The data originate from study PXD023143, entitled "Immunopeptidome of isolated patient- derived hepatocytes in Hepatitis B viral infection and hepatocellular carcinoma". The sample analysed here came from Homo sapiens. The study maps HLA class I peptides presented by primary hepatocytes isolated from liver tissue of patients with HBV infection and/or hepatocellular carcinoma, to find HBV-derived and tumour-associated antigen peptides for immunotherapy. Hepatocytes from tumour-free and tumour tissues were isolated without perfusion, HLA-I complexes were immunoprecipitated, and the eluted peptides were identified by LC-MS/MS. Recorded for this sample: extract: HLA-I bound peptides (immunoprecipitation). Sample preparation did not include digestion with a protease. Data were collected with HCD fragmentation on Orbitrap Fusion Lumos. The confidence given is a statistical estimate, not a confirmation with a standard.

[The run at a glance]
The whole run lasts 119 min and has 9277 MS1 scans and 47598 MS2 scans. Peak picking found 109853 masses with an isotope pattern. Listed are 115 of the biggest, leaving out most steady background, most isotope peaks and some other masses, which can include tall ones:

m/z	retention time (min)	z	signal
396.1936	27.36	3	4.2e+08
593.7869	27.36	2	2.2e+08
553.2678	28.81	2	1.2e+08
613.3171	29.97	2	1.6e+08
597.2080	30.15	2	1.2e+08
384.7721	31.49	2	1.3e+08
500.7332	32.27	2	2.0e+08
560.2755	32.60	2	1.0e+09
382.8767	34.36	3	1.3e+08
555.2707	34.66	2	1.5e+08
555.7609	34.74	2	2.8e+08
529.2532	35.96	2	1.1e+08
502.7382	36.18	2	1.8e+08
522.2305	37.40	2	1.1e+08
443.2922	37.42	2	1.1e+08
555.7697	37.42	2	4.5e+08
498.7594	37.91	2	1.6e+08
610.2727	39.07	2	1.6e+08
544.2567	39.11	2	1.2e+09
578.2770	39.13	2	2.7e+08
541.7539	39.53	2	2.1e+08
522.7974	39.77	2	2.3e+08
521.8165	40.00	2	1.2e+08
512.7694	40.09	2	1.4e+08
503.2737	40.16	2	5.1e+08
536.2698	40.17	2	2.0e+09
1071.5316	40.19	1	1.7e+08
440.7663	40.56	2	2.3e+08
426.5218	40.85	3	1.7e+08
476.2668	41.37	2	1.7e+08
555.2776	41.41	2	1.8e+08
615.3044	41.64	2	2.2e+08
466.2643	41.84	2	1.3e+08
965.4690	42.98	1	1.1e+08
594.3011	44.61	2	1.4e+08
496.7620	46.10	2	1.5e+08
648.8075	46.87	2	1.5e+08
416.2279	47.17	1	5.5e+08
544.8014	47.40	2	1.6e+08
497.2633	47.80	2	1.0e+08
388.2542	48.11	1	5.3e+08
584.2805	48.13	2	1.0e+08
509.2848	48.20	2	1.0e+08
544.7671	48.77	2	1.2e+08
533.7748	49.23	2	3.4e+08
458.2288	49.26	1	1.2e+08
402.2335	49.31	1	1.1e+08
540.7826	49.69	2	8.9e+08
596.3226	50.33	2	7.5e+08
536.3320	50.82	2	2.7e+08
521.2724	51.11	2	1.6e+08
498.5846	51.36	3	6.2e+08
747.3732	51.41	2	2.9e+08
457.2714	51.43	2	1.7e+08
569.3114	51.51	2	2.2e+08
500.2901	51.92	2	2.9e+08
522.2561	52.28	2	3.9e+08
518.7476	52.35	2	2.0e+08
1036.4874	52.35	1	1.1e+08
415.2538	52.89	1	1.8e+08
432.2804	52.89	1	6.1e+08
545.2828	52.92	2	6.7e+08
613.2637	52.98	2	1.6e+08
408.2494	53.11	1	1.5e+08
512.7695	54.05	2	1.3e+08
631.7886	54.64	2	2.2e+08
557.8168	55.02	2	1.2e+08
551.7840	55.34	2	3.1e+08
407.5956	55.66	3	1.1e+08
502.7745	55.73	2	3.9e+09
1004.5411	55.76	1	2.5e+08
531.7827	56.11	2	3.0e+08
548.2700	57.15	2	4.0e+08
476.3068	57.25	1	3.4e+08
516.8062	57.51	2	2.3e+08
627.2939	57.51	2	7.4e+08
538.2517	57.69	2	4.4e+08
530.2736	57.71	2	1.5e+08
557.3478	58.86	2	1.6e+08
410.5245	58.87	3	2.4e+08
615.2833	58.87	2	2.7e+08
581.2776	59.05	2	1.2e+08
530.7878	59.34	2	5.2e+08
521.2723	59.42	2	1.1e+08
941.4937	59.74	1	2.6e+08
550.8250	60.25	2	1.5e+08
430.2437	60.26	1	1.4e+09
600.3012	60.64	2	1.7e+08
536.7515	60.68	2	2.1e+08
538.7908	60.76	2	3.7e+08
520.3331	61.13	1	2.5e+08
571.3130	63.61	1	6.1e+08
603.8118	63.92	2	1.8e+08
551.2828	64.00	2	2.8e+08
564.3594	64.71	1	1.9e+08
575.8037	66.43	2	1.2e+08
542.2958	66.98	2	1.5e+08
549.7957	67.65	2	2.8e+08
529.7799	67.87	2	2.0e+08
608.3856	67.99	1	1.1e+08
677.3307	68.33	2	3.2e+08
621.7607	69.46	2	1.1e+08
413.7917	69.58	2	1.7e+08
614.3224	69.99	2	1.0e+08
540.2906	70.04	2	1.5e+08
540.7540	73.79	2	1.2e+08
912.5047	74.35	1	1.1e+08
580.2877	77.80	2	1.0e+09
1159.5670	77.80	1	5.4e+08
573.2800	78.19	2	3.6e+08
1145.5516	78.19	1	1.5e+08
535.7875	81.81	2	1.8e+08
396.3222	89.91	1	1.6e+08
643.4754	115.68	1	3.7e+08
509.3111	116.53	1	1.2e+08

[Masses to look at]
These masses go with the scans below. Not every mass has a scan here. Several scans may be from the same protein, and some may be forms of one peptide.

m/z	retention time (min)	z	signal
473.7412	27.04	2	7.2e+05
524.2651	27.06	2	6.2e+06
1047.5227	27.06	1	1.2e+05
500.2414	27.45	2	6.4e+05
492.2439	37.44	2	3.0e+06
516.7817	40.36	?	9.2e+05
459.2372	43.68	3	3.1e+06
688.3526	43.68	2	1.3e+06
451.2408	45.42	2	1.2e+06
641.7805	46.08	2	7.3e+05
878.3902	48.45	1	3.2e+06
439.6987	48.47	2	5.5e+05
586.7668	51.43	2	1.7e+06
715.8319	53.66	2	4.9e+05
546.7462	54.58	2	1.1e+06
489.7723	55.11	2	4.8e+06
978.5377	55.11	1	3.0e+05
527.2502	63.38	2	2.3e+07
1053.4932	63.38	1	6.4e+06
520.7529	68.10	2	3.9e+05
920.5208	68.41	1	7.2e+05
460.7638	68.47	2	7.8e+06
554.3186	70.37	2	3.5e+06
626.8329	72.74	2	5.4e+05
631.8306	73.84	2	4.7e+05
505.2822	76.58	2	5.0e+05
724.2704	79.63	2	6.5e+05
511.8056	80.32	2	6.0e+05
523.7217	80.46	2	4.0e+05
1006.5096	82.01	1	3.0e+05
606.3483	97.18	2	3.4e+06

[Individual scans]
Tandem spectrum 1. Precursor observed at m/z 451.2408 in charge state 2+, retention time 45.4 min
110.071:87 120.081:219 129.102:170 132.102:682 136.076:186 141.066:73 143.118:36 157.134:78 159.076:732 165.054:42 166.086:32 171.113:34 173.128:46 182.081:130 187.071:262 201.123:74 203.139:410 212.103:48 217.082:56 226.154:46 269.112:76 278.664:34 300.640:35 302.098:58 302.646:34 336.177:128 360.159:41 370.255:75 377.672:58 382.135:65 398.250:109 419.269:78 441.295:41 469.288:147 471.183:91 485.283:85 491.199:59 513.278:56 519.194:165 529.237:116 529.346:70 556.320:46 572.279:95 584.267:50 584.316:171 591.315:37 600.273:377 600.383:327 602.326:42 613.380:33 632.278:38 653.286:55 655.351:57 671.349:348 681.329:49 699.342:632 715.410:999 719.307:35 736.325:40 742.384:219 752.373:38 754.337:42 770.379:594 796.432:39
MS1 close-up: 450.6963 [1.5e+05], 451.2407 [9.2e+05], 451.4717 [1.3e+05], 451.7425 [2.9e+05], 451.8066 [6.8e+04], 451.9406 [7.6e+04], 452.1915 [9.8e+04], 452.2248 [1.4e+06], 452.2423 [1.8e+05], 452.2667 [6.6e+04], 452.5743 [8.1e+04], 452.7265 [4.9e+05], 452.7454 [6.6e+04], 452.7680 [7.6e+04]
Peak labels: 132.102 -> y1, 203.139 -> y2, 529.346 -> y5, 600.383 -> y6, 715.410 -> y7, 187.071 -> b2, 302.098 -> b3, 529.237 -> b5, 600.273 -> b6, 300.640 -> b6++, 699.342 -> b7, 770.379 -> b8, 681.329 -> b7-H2O, 752.373 -> b8-H2O, 159.076 -> a2, 572.279 -> a6, 671.349 -> a7, 742.384 -> a8, 143.118 -> internal-AV-CO, 171.113 -> internal-AV, 398.250 -> internal-ARAV
Top hit: DADARAVAL (prob. 99%)
From: SPRY domain-containing SOCS box protein 3 (SPSB3, Q6PJ21)

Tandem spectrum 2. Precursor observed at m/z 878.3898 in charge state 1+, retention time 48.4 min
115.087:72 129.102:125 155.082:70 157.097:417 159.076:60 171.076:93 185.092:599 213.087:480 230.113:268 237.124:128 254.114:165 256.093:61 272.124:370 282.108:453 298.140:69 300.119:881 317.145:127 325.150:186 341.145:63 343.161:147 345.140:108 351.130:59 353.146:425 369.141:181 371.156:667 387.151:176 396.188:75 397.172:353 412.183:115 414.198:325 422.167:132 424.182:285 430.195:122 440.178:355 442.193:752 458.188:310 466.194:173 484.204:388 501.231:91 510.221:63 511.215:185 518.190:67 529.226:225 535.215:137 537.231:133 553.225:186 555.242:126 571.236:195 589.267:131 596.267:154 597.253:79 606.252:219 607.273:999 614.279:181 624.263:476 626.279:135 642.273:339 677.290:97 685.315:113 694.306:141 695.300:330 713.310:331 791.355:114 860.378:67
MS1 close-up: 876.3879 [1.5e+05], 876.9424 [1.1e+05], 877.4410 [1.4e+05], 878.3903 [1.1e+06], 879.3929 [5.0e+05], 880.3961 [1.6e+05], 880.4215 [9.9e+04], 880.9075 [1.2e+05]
Peak labels: 237.124 -> y2, 510.221 -> y5, 607.273 -> y6, 694.306 -> y7, 791.355 -> y8, 185.092 -> b2, 272.124 -> b3, 484.204 -> b5, 571.236 -> b6, 642.273 -> b7, 713.310 -> b8, 589.267 -> y6-H2O, 466.194 -> b5-H2O, 553.225 -> b6-H2O, 624.263 -> b7-H2O, 695.300 -> b8-H2O, 157.097 -> a2, 614.279 -> a7, 685.315 -> a8, 860.378 -> prec-H2O, 230.113 -> internal-SAA, 282.108 -> internal-SPD-H2O, 300.119 -> internal-SPD, 345.140 -> internal-DSAA, 371.156 -> internal-PDSA, 387.151 -> internal-SPDS, 397.172 -> internal-PSPD, 442.193 -> internal-PDSAA, 555.242 -> internal-PSPDSA
Top hit: SPSPDSAAF (prob. 99%)
From: Tensin-1 (TNS1, Q9HBL0)

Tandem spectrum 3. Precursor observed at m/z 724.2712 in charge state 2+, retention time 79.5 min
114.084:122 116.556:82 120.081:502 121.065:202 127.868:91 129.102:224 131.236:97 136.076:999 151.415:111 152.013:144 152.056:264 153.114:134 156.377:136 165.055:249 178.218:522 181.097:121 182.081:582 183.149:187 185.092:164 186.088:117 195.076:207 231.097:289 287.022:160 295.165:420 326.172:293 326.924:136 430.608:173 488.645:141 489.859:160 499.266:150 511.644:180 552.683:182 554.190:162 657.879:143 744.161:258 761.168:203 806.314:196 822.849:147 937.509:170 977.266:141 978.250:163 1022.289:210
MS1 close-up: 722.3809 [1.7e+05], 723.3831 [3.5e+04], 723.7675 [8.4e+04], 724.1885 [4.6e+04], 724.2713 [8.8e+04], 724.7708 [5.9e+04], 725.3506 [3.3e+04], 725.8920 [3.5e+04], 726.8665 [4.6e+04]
Peak labels: no ion series assigned
Top hit: no confident match

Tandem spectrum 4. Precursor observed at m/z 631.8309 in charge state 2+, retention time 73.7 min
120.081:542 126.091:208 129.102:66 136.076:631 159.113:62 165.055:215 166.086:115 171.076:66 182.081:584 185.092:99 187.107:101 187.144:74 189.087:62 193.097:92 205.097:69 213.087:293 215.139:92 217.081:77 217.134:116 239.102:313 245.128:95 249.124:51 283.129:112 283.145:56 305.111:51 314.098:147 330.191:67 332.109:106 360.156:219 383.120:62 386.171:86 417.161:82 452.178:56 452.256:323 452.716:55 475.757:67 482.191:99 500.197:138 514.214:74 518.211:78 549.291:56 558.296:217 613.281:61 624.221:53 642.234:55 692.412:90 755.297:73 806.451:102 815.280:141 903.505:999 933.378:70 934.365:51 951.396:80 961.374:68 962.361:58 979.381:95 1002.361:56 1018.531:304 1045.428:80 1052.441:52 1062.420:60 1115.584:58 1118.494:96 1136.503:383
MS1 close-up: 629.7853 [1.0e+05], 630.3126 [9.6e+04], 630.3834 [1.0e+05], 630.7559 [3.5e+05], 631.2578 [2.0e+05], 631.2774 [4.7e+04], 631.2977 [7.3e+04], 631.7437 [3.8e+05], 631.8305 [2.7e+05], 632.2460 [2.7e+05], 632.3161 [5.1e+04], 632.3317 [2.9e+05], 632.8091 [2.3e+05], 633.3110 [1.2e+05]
Peak labels: 166.086 -> y1, 692.412 -> y6, 806.451 -> y7, 903.505 -> y8, 452.256 -> y8++, 1018.531 -> y9, 1115.584 -> y10, 558.296 -> y10++, 245.128 -> b2, 360.156 -> b3, 549.291 -> b10++, 217.134 -> a2, 120.081 -> F immonium
Top hit: FPDPNGTRLVF (prob. 99%)
From: WD repeat-containing protein 19 (WDR19, Q8NEZ3)

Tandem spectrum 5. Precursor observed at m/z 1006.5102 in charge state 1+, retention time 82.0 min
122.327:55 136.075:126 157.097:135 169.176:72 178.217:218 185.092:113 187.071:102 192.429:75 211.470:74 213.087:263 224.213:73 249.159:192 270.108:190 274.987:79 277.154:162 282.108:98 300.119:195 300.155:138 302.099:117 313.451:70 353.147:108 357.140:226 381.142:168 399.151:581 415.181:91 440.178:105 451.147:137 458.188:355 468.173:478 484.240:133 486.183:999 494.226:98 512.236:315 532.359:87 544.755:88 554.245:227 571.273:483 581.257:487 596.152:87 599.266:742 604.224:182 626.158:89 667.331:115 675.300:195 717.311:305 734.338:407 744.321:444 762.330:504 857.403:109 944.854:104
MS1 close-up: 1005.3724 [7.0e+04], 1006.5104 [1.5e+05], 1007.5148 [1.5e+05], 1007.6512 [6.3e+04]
Peak labels: 185.092 -> b2, 300.119 -> b3, 357.140 -> b4, 486.183 -> b5, 599.266 -> b6, 762.330 -> b7, 468.173 -> b5-H2O, 581.257 -> b6-H2O, 744.321 -> b7-H2O, 857.403 -> b8-H2O, 157.097 -> a2, 458.188 -> a5, 571.273 -> a6, 734.338 -> a7, 187.071 -> internal-GE, 213.087 -> internal-PD, 249.159 -> internal-LY-CO, 270.108 -> internal-PDG, 277.154 -> internal-LY, 300.155 -> internal-GEL, 302.099 -> internal-DGE, 399.151 -> internal-PDGE, 415.181 -> internal-DGEL, 512.236 -> internal-PDGEL, 675.300 -> internal-PDGELY, 136.075 -> Y immonium
Top hit: SPDGELYIL (prob. 99%)
From: Type II inositol 1,4,5-trisphosphate 5-phosphatase (INPP5B, P32019)

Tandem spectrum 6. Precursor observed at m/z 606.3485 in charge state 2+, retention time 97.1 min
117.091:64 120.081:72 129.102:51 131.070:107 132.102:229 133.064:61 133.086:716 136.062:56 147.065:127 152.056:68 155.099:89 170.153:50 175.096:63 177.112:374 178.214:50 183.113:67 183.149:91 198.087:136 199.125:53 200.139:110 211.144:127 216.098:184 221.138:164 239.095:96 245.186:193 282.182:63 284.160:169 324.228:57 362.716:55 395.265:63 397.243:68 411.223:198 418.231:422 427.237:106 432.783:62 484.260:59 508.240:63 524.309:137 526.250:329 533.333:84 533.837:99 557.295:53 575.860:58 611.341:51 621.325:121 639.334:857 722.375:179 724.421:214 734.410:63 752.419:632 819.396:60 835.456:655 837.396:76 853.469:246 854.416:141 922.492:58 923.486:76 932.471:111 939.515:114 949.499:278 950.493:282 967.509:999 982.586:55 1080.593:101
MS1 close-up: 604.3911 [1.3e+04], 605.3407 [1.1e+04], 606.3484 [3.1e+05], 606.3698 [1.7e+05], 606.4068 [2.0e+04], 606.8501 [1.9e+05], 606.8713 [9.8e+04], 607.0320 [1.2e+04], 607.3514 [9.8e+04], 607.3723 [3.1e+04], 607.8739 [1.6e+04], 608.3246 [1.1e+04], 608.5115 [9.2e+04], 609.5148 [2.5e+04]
Peak labels: 132.102 -> y1, 245.186 -> y2, 211.144 -> b2, 324.228 -> b3, 395.265 -> b4, 524.309 -> b5, 639.334 -> b6, 752.419 -> b7, 853.469 -> b8, 967.509 -> b9, 1080.593 -> b10, 621.325 -> b6-H2O, 734.410 -> b7-H2O, 835.456 -> b8-H2O, 949.499 -> b9-H2O, 183.149 -> a2, 611.341 -> a6, 724.421 -> a7, 939.515 -> a9, 198.087 -> internal-TN-H2O, 216.098 -> internal-TN, 282.182 -> internal-PLA, 411.223 -> internal-PLAE, 526.250 -> internal-PLAED
Top hit: LPLAEDITNIL (prob. 95%)
From: Vitamin D-binding protein (GC, P02774)

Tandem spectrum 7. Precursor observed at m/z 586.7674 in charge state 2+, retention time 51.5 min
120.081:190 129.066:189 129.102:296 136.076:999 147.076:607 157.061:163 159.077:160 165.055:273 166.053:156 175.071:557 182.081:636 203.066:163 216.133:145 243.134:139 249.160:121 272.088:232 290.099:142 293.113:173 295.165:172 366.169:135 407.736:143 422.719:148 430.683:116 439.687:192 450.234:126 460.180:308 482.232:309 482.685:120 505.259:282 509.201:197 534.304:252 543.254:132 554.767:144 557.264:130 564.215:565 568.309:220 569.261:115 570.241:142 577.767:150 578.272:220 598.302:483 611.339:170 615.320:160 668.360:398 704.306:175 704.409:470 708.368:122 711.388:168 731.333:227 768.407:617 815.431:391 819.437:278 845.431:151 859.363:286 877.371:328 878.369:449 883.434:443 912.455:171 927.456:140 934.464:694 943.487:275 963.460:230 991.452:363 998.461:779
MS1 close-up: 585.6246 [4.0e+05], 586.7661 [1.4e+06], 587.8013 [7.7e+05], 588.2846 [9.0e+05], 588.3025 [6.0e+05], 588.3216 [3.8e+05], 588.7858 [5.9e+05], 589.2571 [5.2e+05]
Peak labels: 182.081 -> y1, 295.165 -> y2, 598.302 -> y4, 711.388 -> y5, 768.407 -> y6, 883.434 -> y7, 998.461 -> y8, 543.254 -> y9++, 175.071 -> b2, 290.099 -> b3, 731.333 -> b7, 366.169 -> b7++, 878.369 -> b8, 439.687 -> b8++, 991.452 -> b9, 534.304 -> y4-CH4SO, 704.409 -> y6-CH4SO, 819.437 -> y7-CH4SO, 934.464 -> y8-CH4SO, 157.061 -> b2-H2O, 272.088 -> b3-H2O, 430.683 -> b8-H2O++, 927.456 -> b9-CH4SO, 147.076 -> a2, 963.460 -> a9, 554.767 -> prec-CH4SO++, 577.767 -> prec-H2O++, 203.066 -> internal-SD, 136.076 -> Y immonium
Top hit: SSDDGIRM[Oxidation]LY (prob. 99%)
From: Beta-1-syntrophin (SNTB1, Q13884)

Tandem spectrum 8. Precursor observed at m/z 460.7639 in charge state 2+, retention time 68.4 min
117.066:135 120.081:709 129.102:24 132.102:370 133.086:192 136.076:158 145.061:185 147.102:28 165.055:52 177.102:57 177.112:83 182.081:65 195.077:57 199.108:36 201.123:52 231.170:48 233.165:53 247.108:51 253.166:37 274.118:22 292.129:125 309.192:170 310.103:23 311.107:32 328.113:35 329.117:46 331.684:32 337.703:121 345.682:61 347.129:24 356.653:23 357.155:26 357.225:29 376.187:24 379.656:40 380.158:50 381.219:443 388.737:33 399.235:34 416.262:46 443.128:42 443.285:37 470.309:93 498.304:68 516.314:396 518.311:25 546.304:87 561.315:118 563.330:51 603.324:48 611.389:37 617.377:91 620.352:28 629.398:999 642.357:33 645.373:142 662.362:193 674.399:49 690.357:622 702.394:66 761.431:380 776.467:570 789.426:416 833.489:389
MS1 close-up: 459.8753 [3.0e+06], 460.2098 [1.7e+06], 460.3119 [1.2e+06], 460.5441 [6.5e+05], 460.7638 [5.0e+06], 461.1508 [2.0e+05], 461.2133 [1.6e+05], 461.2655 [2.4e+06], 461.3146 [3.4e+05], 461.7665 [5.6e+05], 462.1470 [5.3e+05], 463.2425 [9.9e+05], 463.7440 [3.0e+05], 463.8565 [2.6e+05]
Peak labels: 132.102 -> y1, 231.170 -> y2, 516.314 -> y4, 629.398 -> y5, 776.467 -> y6, 388.737 -> y6++, 833.489 -> y7, 145.061 -> b2, 292.129 -> b3, 561.315 -> b5, 690.357 -> b6, 345.682 -> b6++, 789.426 -> b7, 498.304 -> y4-H2O, 611.389 -> y5-H2O, 274.118 -> b3-H2O, 117.066 -> a2, 662.362 -> a6, 761.431 -> a7, 399.235 -> internal-LRE, 546.304 -> internal-FLRE, 120.081 -> F immonium
Top hit: SGFLREVL (prob. 99%)
From: Cytochrome P450 2D6 (CYP2D6, P10635) (or a close relative)

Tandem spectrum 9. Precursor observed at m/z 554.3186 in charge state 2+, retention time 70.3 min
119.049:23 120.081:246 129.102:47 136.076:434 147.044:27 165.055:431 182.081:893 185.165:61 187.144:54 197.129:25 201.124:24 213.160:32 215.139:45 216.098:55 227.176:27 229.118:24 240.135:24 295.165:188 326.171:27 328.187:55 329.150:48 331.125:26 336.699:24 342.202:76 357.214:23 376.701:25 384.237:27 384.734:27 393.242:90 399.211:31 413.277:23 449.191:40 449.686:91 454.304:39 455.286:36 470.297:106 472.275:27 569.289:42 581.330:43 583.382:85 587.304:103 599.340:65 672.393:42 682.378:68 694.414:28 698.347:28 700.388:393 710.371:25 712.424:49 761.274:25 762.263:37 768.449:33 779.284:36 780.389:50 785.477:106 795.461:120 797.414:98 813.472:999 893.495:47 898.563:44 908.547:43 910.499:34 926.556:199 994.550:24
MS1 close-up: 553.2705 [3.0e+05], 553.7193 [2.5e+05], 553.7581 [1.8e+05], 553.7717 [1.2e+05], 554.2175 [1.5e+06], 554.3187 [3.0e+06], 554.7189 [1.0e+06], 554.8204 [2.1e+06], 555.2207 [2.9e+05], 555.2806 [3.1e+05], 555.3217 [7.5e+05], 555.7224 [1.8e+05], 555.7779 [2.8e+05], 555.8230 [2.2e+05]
Peak labels: 182.081 -> y1, 295.165 -> y2, 893.495 -> y7, 994.550 -> y8, 215.139 -> b2, 472.275 -> b4, 587.304 -> b5, 700.388 -> b6, 813.472 -> b7, 926.556 -> b8, 197.129 -> b2-H2O, 326.171 -> b3-H2O, 569.289 -> b5-H2O, 682.378 -> b6-H2O, 795.461 -> b7-H2O, 908.547 -> b8-H2O, 187.144 -> a2, 672.393 -> a6, 785.477 -> a7, 898.563 -> a8, 201.124 -> internal-DL-CO, 227.176 -> internal-LL, 229.118 -> internal-DL, 342.202 -> internal-DLL, 357.214 -> internal-KDL, 455.286 -> internal-DLLI, 470.297 -> internal-KDLL, 136.076 -> Y immonium
Top hit: LTEKDLLIY (prob. 99%)
From: Beta-1-syntrophin (SNTB1, Q13884)

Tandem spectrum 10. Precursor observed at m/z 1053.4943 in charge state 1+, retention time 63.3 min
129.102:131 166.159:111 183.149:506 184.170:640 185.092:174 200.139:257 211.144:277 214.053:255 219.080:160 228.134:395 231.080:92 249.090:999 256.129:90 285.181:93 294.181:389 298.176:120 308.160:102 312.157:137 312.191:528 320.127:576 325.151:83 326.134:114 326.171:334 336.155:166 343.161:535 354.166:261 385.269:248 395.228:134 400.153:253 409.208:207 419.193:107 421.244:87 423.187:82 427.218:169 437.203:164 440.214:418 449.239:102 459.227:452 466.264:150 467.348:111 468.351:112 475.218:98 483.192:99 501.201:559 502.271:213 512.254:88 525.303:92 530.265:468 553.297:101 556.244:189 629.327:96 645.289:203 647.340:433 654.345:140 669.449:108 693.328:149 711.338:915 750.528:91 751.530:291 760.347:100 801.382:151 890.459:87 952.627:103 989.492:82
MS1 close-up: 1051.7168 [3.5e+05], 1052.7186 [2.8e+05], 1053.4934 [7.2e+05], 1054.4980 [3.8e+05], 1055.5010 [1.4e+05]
Peak labels: 400.153 -> y3, 501.201 -> y4, 711.338 -> y6, 228.134 -> b2, 343.161 -> b3, 440.214 -> b4, 553.297 -> b5, 654.345 -> b6, 801.382 -> b7, 336.155 -> y3-CH4SO, 437.203 -> y4-CH4SO, 483.192 -> y4-H2O, 647.340 -> y6-CH4SO, 693.328 -> y6-H2O, 423.187 -> b4-NH3, 200.139 -> a2, 525.303 -> a5, 989.492 -> prec-CH4SO, 294.181 -> internal-PIT-H2O, 312.191 -> internal-PIT, 320.127 -> internal-TM[Oxidation]A, 326.171 -> internal-IDP, 427.218 -> internal-DPIT, 459.227 -> internal-PITM[Oxidation], 530.265 -> internal-PITM[Oxidation]A
Top hit: NIDPITM[Oxidation]AY (prob. 99%)
From: ERBB receptor feedback inhibitor 1 (ERRFI1, Q9UJM3)

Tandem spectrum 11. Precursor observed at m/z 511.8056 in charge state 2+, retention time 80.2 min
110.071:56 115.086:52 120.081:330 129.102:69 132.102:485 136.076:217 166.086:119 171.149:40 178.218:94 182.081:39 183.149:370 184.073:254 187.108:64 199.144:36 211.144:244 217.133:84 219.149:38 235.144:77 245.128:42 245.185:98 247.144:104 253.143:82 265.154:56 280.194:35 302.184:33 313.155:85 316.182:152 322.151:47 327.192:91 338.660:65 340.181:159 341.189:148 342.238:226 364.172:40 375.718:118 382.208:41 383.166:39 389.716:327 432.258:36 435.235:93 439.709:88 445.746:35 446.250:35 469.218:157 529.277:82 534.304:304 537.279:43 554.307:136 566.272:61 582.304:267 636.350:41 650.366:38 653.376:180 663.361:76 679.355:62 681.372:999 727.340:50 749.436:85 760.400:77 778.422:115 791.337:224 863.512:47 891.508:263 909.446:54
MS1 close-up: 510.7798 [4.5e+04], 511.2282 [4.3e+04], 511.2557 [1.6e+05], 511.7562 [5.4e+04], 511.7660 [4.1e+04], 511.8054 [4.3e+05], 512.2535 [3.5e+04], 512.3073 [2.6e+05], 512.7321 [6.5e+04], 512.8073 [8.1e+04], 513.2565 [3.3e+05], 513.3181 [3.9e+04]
Peak labels: 132.102 -> y1, 245.185 -> y2, 342.238 -> y3, 245.128 -> b2, 469.218 -> b4, 582.304 -> b5, 681.372 -> b6, 341.189 -> b6++, 778.422 -> b7, 389.716 -> b7++, 891.508 -> b8, 663.361 -> b6-H2O, 217.133 -> a2, 554.307 -> a5, 653.376 -> a6, 863.512 -> a8, 183.149 -> internal-PI-CO, 211.144 -> internal-PI, 322.151 -> internal-PSH, 435.235 -> internal-PSHI, 534.304 -> internal-PSHIV, 110.071 -> H immonium, 120.081 -> F immonium
Top hit: FPSHIVPIL (prob. 95%)
From: WD repeat-containing protein 19 (WDR19, Q8NEZ3)

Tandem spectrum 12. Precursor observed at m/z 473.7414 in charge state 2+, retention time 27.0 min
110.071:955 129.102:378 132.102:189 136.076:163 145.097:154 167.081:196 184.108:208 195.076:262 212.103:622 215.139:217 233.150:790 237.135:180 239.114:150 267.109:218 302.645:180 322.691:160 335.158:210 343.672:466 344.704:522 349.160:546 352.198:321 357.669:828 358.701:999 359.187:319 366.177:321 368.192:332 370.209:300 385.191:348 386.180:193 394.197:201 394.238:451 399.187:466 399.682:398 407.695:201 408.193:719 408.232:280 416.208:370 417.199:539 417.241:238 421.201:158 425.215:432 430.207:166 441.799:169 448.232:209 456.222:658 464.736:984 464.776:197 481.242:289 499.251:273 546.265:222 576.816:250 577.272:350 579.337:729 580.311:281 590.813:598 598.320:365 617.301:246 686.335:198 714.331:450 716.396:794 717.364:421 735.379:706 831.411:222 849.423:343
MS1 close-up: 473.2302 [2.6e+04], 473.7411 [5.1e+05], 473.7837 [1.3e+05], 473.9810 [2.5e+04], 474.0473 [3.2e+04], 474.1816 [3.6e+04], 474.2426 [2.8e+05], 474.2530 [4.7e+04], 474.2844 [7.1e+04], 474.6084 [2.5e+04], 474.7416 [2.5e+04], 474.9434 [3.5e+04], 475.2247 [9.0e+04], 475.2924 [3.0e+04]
Peak labels: 132.102 -> y1, 233.150 -> y2, 370.209 -> y3, 499.251 -> y4, 598.320 -> y5, 735.379 -> y6, 368.192 -> y6++, 849.423 -> y7, 425.215 -> y7++, 212.103 -> b2, 349.160 -> b3, 448.232 -> b4, 577.272 -> b5, 714.331 -> b6, 357.669 -> b6++, 408.193 -> b7++, 215.139 -> y2-H2O, 352.198 -> y3-H2O, 481.242 -> y4-H2O, 580.311 -> y5-H2O, 717.364 -> y6-H2O, 359.187 -> y6-H2O++, 831.411 -> y7-H2O, 416.208 -> y7-H2O++, 195.076 -> b2-NH3, 399.187 -> b7-H2O++, 399.682 -> b7-NH3++, 184.108 -> a2, 686.335 -> a6, 464.736 -> prec-H2O++, 237.135 -> internal-HV, 239.114 -> internal-HT, 267.109 -> internal-EH, 366.177 -> internal-HVE, 110.071 -> H immonium
Top hit: PNHVEHTL (prob. 99%)
From: Tensin-1 (TNS1, Q9HBL0)

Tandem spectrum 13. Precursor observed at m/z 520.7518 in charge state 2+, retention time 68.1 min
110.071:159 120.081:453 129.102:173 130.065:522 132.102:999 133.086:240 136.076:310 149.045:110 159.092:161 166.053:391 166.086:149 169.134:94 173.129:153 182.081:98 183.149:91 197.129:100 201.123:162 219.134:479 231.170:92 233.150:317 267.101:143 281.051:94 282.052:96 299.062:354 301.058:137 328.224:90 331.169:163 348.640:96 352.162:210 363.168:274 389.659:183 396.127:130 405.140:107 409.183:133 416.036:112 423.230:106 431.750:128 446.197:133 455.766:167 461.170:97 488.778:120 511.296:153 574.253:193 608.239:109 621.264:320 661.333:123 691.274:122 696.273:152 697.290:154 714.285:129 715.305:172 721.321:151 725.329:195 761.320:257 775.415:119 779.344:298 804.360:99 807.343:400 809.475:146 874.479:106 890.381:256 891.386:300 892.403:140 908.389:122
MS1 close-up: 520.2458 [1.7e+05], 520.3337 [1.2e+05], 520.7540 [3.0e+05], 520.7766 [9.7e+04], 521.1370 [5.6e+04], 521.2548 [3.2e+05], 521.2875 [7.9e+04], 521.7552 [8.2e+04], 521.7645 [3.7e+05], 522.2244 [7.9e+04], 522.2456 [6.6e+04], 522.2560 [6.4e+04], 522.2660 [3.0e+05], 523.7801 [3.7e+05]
Peak labels: 132.102 -> y1, 219.134 -> y2, 574.253 -> b5, 721.321 -> b6, 201.123 -> y2-H2O, 804.360 -> b7-H2O, 891.386 -> b8-H2O, 183.149 -> a2, 461.170 -> internal-PESM[Oxidation], 608.239 -> internal-PESM[Oxidation]F, 120.081 -> F immonium
Top hit: IPESM[Oxidation]FTSL (prob. 80%) or another sequence or form (prob. 20%)
From: WASH complex subunit 5 (WASHC5, Q12768), if the peptide is right

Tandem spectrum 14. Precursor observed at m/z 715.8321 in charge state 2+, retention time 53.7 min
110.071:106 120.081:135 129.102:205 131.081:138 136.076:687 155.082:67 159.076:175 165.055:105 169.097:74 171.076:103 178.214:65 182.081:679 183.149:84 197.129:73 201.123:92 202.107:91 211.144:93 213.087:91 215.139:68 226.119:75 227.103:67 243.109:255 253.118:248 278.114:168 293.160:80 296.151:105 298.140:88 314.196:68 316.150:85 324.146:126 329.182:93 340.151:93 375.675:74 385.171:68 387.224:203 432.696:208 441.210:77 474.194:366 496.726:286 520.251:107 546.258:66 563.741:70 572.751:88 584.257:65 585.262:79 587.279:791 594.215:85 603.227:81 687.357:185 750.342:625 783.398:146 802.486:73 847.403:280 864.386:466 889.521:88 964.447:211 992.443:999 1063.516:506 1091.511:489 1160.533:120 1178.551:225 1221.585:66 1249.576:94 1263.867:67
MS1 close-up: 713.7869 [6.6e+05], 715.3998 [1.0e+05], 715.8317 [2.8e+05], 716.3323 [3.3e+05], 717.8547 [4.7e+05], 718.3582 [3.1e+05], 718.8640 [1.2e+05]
Peak labels: 182.081 -> y1, 253.118 -> y2, 340.151 -> y3, 474.194 -> b4, 587.279 -> b5, 750.342 -> b6, 375.675 -> b6++, 864.386 -> b7, 432.696 -> b7++, 992.443 -> b8, 496.726 -> b8++, 1091.511 -> b9, 546.258 -> b9++, 1178.551 -> b10, 1249.576 -> b11, 1160.533 -> b10-H2O, 964.447 -> a8, 1063.516 -> a9, 1221.585 -> a11, 131.081 -> internal-SA-CO, 159.076 -> internal-SA, 243.109 -> internal-NQ, 278.114 -> internal-YN, 136.076 -> Y immonium
Top hit: RSDDIYNQVSAY (prob. 99%)
From: WASH complex subunit 5 (WASHC5, Q12768)

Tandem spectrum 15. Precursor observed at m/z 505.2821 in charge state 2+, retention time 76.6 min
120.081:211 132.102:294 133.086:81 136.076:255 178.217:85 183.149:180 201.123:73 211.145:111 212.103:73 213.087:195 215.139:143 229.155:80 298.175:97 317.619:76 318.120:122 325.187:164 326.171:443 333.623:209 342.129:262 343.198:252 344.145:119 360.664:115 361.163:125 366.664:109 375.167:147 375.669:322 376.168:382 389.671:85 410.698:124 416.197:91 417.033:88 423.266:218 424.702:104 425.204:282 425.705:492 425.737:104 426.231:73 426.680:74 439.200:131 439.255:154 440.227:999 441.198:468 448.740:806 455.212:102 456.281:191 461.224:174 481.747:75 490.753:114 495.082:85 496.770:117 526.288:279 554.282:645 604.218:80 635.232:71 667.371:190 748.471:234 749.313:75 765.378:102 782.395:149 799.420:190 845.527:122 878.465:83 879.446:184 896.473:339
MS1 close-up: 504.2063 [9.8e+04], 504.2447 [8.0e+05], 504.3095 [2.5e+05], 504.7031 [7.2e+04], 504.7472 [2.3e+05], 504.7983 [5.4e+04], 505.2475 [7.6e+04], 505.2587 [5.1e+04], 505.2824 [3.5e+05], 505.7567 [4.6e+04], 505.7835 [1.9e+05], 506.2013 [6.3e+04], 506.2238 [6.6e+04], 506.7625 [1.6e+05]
Peak labels: 132.102 -> y1, 229.155 -> y2, 456.281 -> y4, 799.420 -> y7, 896.473 -> y8, 211.145 -> b2, 439.255 -> b4, 554.282 -> b5, 878.465 -> b8, 782.395 -> y7-NH3, 879.446 -> y8-NH3, 183.149 -> a2, 526.288 -> a5, 496.770 -> prec-NH3++, 325.187 -> internal-VQP, 326.171 -> internal-PVE, 344.145 -> internal-VED, 441.198 -> internal-PVED
Top hit: LPVEDVQPL (prob. 85%) or another sequence or form (prob. 15%)
From: ABC-type organic anion transporter ABCA8 (ABCA8, O94911)

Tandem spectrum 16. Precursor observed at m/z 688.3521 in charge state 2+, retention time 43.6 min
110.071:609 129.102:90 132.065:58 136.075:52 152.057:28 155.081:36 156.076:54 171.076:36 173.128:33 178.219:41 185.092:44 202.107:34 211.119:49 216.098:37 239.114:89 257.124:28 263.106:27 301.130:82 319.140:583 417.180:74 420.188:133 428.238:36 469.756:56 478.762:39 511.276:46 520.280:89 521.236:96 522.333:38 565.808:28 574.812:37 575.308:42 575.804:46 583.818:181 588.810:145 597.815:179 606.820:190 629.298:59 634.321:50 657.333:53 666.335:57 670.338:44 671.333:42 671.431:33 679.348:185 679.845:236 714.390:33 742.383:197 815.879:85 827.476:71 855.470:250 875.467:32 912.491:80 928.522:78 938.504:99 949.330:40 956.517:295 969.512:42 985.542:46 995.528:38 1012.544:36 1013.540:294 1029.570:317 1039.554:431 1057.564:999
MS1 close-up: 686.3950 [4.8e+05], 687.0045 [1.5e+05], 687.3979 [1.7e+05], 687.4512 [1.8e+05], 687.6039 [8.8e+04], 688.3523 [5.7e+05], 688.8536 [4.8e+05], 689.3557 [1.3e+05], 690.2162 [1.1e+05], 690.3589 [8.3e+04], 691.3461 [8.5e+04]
Peak labels: 319.140 -> y2, 420.188 -> y3, 521.236 -> y4, 634.321 -> y5, 875.467 -> y8, 216.098 -> b2, 629.298 -> b6, 742.383 -> b7, 855.470 -> b8, 428.238 -> b8++, 956.517 -> b9, 478.762 -> b9++, 1057.564 -> b10, 597.815 -> b11++, 301.130 -> y2-H2O, 938.504 -> b9-H2O, 469.756 -> b9-H2O++, 1039.554 -> b10-H2O, 520.280 -> b10-H2O++, 588.810 -> b11-H2O++, 714.390 -> a7, 827.476 -> a8, 928.522 -> a9, 1029.570 -> a10, 679.348 -> prec-H2O++, 679.845 -> prec-NH3++, 211.119 -> internal-TH-CO, 239.114 -> internal-TH, 110.071 -> H immonium, 136.075 -> Y immonium
Top hit: NTERGALLTTHY (prob. 99%)
From: ABC-type organic anion transporter ABCA8 (ABCA8, O94911) (or a close relative)

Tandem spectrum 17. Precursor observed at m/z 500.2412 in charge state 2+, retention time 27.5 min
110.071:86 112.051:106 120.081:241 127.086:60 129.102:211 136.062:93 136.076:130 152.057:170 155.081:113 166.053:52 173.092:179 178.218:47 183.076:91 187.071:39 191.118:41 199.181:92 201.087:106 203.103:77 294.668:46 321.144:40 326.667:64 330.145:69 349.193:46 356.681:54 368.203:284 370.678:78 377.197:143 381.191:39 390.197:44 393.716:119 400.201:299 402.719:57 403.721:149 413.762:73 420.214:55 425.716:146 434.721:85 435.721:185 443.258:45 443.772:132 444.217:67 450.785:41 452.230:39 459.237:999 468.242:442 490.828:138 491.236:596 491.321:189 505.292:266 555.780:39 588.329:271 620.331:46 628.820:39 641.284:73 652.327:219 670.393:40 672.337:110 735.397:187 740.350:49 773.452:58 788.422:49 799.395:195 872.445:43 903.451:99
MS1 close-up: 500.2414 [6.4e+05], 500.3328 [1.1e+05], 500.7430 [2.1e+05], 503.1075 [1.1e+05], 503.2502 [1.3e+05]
Peak labels: 377.197 -> y3, 505.292 -> y4, 652.327 -> y5, 326.667 -> y5++, 799.395 -> y6, 400.201 -> y6++, 435.721 -> y7++, 201.087 -> b2, 390.197 -> b6++, 425.716 -> b7++, 588.329 -> y5-CH4SO, 294.668 -> y5-CH4SO++, 735.397 -> y6-CH4SO, 368.203 -> y6-CH4SO++, 403.721 -> y7-CH4SO++, 183.076 -> b2-H2O, 330.145 -> b3-H2O, 381.191 -> b6-H2O++, 173.092 -> a2, 468.242 -> prec-CH4SO++, 491.236 -> prec-H2O++, 120.081 -> F immonium
Top hit: EAFM[Oxidation]KRAM (prob. 99%)
From: Fructose-bisphosphate aldolase B (ALDOB, P05062)

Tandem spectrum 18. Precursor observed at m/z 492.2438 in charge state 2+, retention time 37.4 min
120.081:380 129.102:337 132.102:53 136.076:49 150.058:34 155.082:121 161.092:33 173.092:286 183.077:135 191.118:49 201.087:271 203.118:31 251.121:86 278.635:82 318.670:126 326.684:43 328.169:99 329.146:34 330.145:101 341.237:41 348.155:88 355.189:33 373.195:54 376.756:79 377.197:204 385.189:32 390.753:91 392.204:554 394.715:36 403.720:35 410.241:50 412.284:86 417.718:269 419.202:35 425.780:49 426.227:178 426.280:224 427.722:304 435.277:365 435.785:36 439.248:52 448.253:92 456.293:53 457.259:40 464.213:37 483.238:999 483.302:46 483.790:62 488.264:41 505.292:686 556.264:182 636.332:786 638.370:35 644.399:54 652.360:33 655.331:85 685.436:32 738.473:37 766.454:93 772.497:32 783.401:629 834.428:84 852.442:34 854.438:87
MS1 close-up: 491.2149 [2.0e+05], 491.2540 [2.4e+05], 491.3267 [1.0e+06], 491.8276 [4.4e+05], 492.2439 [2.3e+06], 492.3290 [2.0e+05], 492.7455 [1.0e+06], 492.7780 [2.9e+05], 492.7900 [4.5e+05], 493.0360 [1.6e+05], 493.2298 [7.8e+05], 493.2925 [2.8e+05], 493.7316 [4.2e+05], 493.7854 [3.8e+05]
Relative to scan 17, the neutral mass is about 15.99 Da lighter. The peaks in common include that scan's b2, y3 and y4. Shifted by that mass, divided by the ion's charge: scan 17's b7++ to 417.718, y5 to 636.332, y5++ to 318.670, y6 to 783.401, y6++ to 392.204.
Peak labels: 150.058 -> y1, 377.197 -> y3, 505.292 -> y4, 636.332 -> y5, 318.670 -> y5++, 783.401 -> y6, 392.204 -> y6++, 854.438 -> y7, 427.722 -> y7++, 201.087 -> b2, 348.155 -> b3, 834.428 -> b7, 417.718 -> b7++, 488.264 -> y4-NH3, 183.077 -> b2-H2O, 330.145 -> b3-H2O, 373.195 -> b6-H2O++, 173.092 -> a2, 483.238 -> prec-H2O++, 120.081 -> F immonium
Top hit: EAFMKRAM (prob. 99%)
From: Fructose-bisphosphate aldolase B (ALDOB, P05062)

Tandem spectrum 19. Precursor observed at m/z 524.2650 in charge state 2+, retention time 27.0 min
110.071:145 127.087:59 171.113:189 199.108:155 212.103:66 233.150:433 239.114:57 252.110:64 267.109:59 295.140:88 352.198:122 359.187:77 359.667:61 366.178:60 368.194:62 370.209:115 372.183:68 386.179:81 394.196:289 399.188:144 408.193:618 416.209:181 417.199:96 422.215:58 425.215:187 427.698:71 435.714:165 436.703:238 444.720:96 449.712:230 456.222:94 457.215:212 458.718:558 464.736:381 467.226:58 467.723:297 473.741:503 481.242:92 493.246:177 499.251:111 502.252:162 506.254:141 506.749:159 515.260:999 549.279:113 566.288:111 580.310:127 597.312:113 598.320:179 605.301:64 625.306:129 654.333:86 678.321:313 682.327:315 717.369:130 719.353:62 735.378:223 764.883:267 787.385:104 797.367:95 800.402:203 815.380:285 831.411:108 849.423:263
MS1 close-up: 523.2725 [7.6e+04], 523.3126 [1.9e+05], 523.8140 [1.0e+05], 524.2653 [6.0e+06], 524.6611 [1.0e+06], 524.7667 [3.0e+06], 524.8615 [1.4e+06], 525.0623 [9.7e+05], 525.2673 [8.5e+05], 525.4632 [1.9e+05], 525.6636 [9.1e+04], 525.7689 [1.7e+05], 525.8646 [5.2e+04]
Relative to scan 12, the neutral mass is about 101.05 Da heavier. The peaks in common include scan 12's y2, y3, y4, y5, y6, y6++, y7 and y7++. Moved by the same mass, divided by the ion's charge: scan 12's b4 to 549.279 (b5 here), b5 to 678.321 (b6 here), b6 to 815.380 (b7 here), b6++ to 408.193 (b7++ here), b7++ to 458.718 (b8++ here).
Peak labels: 233.150 -> y2, 370.209 -> y3, 499.251 -> y4, 598.320 -> y5, 735.378 -> y6, 368.194 -> y6++, 849.423 -> y7, 425.215 -> y7++, 473.741 -> y8++, 199.108 -> b2, 549.279 -> b5, 678.321 -> b6, 815.380 -> b7, 408.193 -> b7++, 458.718 -> b8++, 352.198 -> y3-H2O, 481.242 -> y4-H2O, 580.310 -> y5-H2O, 717.369 -> y6-H2O, 359.187 -> y6-H2O++, 831.411 -> y7-H2O, 416.209 -> y7-H2O++, 464.736 -> y8-H2O++, 295.140 -> b3-H2O, 797.367 -> b7-H2O, 399.188 -> b7-H2O++, 449.712 -> b8-H2O++, 171.113 -> a2, 787.385 -> a7, 515.260 -> prec-H2O++, 212.103 -> internal-PN, 239.114 -> internal-HT, 252.110 -> internal-NH, 267.109 -> internal-EH, 366.178 -> internal-HVE, 467.226 -> internal-VEHT, 110.071 -> H immonium
Top hit: TPNHVEHTL (prob. 99%)
From: Tensin-1 (TNS1, Q9HBL0)

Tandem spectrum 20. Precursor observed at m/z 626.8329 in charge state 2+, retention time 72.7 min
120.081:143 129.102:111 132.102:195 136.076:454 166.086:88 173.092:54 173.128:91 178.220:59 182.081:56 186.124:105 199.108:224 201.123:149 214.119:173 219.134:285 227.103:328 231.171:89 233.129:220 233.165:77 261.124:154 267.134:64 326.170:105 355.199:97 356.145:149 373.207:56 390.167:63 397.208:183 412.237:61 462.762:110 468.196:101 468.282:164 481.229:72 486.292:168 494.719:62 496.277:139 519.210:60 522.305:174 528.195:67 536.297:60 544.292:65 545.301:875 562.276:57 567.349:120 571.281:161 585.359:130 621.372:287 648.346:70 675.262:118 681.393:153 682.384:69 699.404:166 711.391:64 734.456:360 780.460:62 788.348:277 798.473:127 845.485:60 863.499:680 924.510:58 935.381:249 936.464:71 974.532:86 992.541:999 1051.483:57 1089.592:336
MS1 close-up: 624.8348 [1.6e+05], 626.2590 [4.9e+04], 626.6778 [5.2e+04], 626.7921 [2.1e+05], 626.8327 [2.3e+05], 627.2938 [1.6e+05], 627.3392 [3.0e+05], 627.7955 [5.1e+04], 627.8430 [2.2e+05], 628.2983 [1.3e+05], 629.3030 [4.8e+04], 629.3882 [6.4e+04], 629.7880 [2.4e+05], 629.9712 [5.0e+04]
Peak labels: 166.086 -> y1, 267.134 -> y2, 522.305 -> y4, 621.372 -> y5, 734.456 -> y6, 863.499 -> y7, 992.541 -> y8, 1089.592 -> y9, 545.301 -> y9++, 261.124 -> b2, 390.167 -> b3, 519.210 -> b4, 544.292 -> b9++, 845.485 -> y7-H2O, 974.532 -> y8-H2O, 536.297 -> y9-H2O++, 233.129 -> a2, 173.128 -> internal-VT-CO, 199.108 -> internal-PE-CO, 201.123 -> internal-VT, 227.103 -> internal-PE, 356.145 -> internal-PEE, 120.081 -> F immonium, 136.076 -> Y immonium
Top hit: YPEEIVRVTF (prob. 99%)
From: ABC-type organic anion transporter ABCA8 (ABCA8, O94911)

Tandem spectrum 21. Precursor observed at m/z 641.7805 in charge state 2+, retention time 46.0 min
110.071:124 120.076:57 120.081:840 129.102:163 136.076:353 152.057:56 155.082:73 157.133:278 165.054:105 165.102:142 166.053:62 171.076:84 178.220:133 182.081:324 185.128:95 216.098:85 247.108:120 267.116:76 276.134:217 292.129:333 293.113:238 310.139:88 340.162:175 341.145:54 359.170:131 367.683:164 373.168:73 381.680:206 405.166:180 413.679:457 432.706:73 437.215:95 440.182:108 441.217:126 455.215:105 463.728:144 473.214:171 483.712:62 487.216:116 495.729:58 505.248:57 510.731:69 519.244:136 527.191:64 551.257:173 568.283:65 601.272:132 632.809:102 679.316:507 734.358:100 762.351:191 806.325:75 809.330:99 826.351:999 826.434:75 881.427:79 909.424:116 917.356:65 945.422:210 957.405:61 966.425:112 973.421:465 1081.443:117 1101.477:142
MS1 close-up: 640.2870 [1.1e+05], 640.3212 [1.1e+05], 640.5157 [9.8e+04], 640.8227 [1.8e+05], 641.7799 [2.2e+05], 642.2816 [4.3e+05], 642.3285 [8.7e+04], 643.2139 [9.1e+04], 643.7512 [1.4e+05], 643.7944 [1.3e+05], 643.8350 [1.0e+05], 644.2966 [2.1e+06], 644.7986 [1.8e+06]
Peak labels: 182.081 -> y1, 310.139 -> y2, 185.128 -> b2, 437.215 -> b4, 551.257 -> b5, 276.134 -> b5++, 679.316 -> b6, 340.162 -> b6++, 826.351 -> b7, 413.679 -> b7++, 973.421 -> b8, 487.216 -> b8++, 1101.477 -> b9, 292.129 -> y2-H2O, 293.113 -> y2-NH3, 440.182 -> y3-NH3, 762.351 -> b7-CH4SO, 809.330 -> b7-NH3, 405.166 -> b7-NH3++, 909.424 -> b8-CH4SO, 157.133 -> a2, 945.422 -> a8, 110.071 -> H immonium, 120.081 -> F immonium, 136.076 -> Y immonium
Top hit: AIDHNQM[Oxidation]FQY (prob. 99%)
From: Endoplasmic reticulum-Golgi intermediate compartment protein 2 (ERGIC2, Q96RQ1)

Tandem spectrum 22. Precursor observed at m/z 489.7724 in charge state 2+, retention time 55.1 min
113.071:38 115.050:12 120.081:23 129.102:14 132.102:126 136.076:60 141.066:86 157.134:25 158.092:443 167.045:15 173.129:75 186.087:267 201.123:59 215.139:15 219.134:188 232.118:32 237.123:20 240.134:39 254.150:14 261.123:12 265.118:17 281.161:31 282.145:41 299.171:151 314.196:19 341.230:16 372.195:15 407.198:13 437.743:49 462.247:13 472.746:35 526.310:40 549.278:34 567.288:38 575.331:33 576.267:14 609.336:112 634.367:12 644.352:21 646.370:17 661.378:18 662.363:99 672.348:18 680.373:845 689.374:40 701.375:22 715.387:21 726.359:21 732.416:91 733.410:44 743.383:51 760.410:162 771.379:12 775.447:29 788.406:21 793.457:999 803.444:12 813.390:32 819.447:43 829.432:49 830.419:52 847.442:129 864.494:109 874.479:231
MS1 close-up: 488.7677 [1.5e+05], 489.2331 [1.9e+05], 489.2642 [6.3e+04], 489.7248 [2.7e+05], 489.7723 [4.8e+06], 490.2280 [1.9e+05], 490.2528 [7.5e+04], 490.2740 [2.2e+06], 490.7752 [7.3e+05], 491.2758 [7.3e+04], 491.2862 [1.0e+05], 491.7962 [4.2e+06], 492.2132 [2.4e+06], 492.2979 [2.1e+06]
Peak labels: 132.102 -> y1, 219.134 -> y2, 609.336 -> y5, 680.373 -> y6, 793.457 -> y7, 864.494 -> y8, 186.087 -> b2, 299.171 -> b3, 526.310 -> b5, 689.374 -> b6, 760.410 -> b7, 847.442 -> b8, 201.123 -> y2-H2O, 662.363 -> y6-H2O, 775.447 -> y7-H2O, 281.161 -> b3-H2O, 282.145 -> b3-NH3, 672.348 -> b6-NH3, 743.383 -> b7-NH3, 372.195 -> b7-NH3++, 829.432 -> b8-H2O, 830.419 -> b8-NH3, 158.092 -> a2, 661.378 -> a6, 732.416 -> a7, 819.447 -> a8, 341.230 -> internal-LAR, 462.247 -> internal-ARYA, 136.076 -> Y immonium
Top hit: NALARYASI (prob. 99%)
From: Fructose-bisphosphate aldolase B (ALDOB, P05062)

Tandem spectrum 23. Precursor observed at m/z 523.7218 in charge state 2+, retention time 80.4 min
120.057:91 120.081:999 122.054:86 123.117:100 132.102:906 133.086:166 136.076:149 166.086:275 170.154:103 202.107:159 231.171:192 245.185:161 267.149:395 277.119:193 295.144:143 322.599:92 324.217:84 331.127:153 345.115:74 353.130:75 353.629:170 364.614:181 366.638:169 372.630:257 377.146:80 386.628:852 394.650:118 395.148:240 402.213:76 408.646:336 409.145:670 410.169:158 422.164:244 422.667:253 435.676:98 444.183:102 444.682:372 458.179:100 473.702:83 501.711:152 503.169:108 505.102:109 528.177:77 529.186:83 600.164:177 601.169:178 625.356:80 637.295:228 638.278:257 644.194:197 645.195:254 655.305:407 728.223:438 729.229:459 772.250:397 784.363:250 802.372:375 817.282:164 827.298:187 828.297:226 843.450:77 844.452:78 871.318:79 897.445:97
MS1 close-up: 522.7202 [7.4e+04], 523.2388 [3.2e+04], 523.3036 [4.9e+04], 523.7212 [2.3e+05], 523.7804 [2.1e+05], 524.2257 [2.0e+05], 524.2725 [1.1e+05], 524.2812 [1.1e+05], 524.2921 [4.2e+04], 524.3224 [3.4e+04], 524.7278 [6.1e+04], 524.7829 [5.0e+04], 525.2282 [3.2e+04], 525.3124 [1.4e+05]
Peak labels: no ion series assigned
Top hit: no reliable match

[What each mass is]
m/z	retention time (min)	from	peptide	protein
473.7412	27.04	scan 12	PNHVEHTL	TNS1
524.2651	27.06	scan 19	TPNHVEHTL	TNS1
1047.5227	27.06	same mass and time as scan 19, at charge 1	TPNHVEHTL	TNS1
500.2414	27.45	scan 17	EAFM[Oxidation]KRAM	ALDOB
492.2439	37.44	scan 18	EAFMKRAM	ALDOB
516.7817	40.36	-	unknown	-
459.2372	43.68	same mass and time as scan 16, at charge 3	NTERGALLTTHY	ABCA8 (or a close relative)
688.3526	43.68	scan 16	NTERGALLTTHY	ABCA8 (or a close relative)
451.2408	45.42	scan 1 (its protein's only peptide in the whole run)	DADARAVAL	SPSB3 (rests on one peptide)
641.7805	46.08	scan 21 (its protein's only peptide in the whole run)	AIDHNQM[Oxidation]FQY	ERGIC2 (rests on one peptide)
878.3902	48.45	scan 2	SPSPDSAAF	TNS1
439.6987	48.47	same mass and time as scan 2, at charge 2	SPSPDSAAF	TNS1
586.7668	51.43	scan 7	SSDDGIRM[Oxidation]LY	SNTB1
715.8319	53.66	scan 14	RSDDIYNQVSAY	WASHC5
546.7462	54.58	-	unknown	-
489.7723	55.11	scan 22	NALARYASI	ALDOB
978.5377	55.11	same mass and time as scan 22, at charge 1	NALARYASI	ALDOB
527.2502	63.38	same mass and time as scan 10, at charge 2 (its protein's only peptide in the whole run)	NIDPITM[Oxidation]AY	ERRFI1 (rests on one peptide)
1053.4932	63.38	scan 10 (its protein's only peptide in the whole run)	NIDPITM[Oxidation]AY	ERRFI1 (rests on one peptide)
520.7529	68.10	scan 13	IPESM[Oxidation]FTSL (uncertain)	WASHC5, if the peptide is right
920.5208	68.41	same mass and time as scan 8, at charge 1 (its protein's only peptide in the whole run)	SGFLREVL	CYP2D6 (or a close relative) (rests on one peptide)
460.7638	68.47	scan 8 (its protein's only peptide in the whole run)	SGFLREVL	CYP2D6 (or a close relative) (rests on one peptide)
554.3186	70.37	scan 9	LTEKDLLIY	SNTB1
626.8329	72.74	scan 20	YPEEIVRVTF	ABCA8
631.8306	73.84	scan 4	FPDPNGTRLVF	WDR19
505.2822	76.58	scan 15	LPVEDVQPL	ABCA8
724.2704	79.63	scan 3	unknown	-
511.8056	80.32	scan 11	FPSHIVPIL	WDR19
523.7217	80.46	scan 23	unknown	-
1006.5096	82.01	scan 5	SPDGELYIL	INPP5B
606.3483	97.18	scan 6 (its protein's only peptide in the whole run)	LPLAEDITNIL	GC (rests on one peptide)

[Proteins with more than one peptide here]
- Scans 2, 12 and 19: 3 peptides of Tensin-1 (TNS1, Q9HBL0). These scans cover residues 517-525 and 1473-1481 of its 1839 residues.
- Scans 4 and 11: 2 peptides of WD repeat-containing protein 19 (WDR19, Q8NEZ3). These scans cover residues 521-531 and 1186-1194 of its 1342 residues.
- Scans 7 and 9: 2 peptides of Beta-1-syntrophin (SNTB1, Q13884). These scans cover residues 348-356 and 489-498 of its 538 residues.
- Scans 15, 16 and 20: 3 peptides of ABC-type organic anion transporter ABCA8 (ABCA8, O94911). These scans cover residues 120-129, 1466-1477 and 1553-1561 of its 1621 residues. 1 of the peptides could also come from a close relative.
- Scans 17, 18 and 22: 2 peptides of Fructose-bisphosphate aldolase B (ALDOB, P05062). These scans cover residues 169-177 and 326-333 of its 364 residues.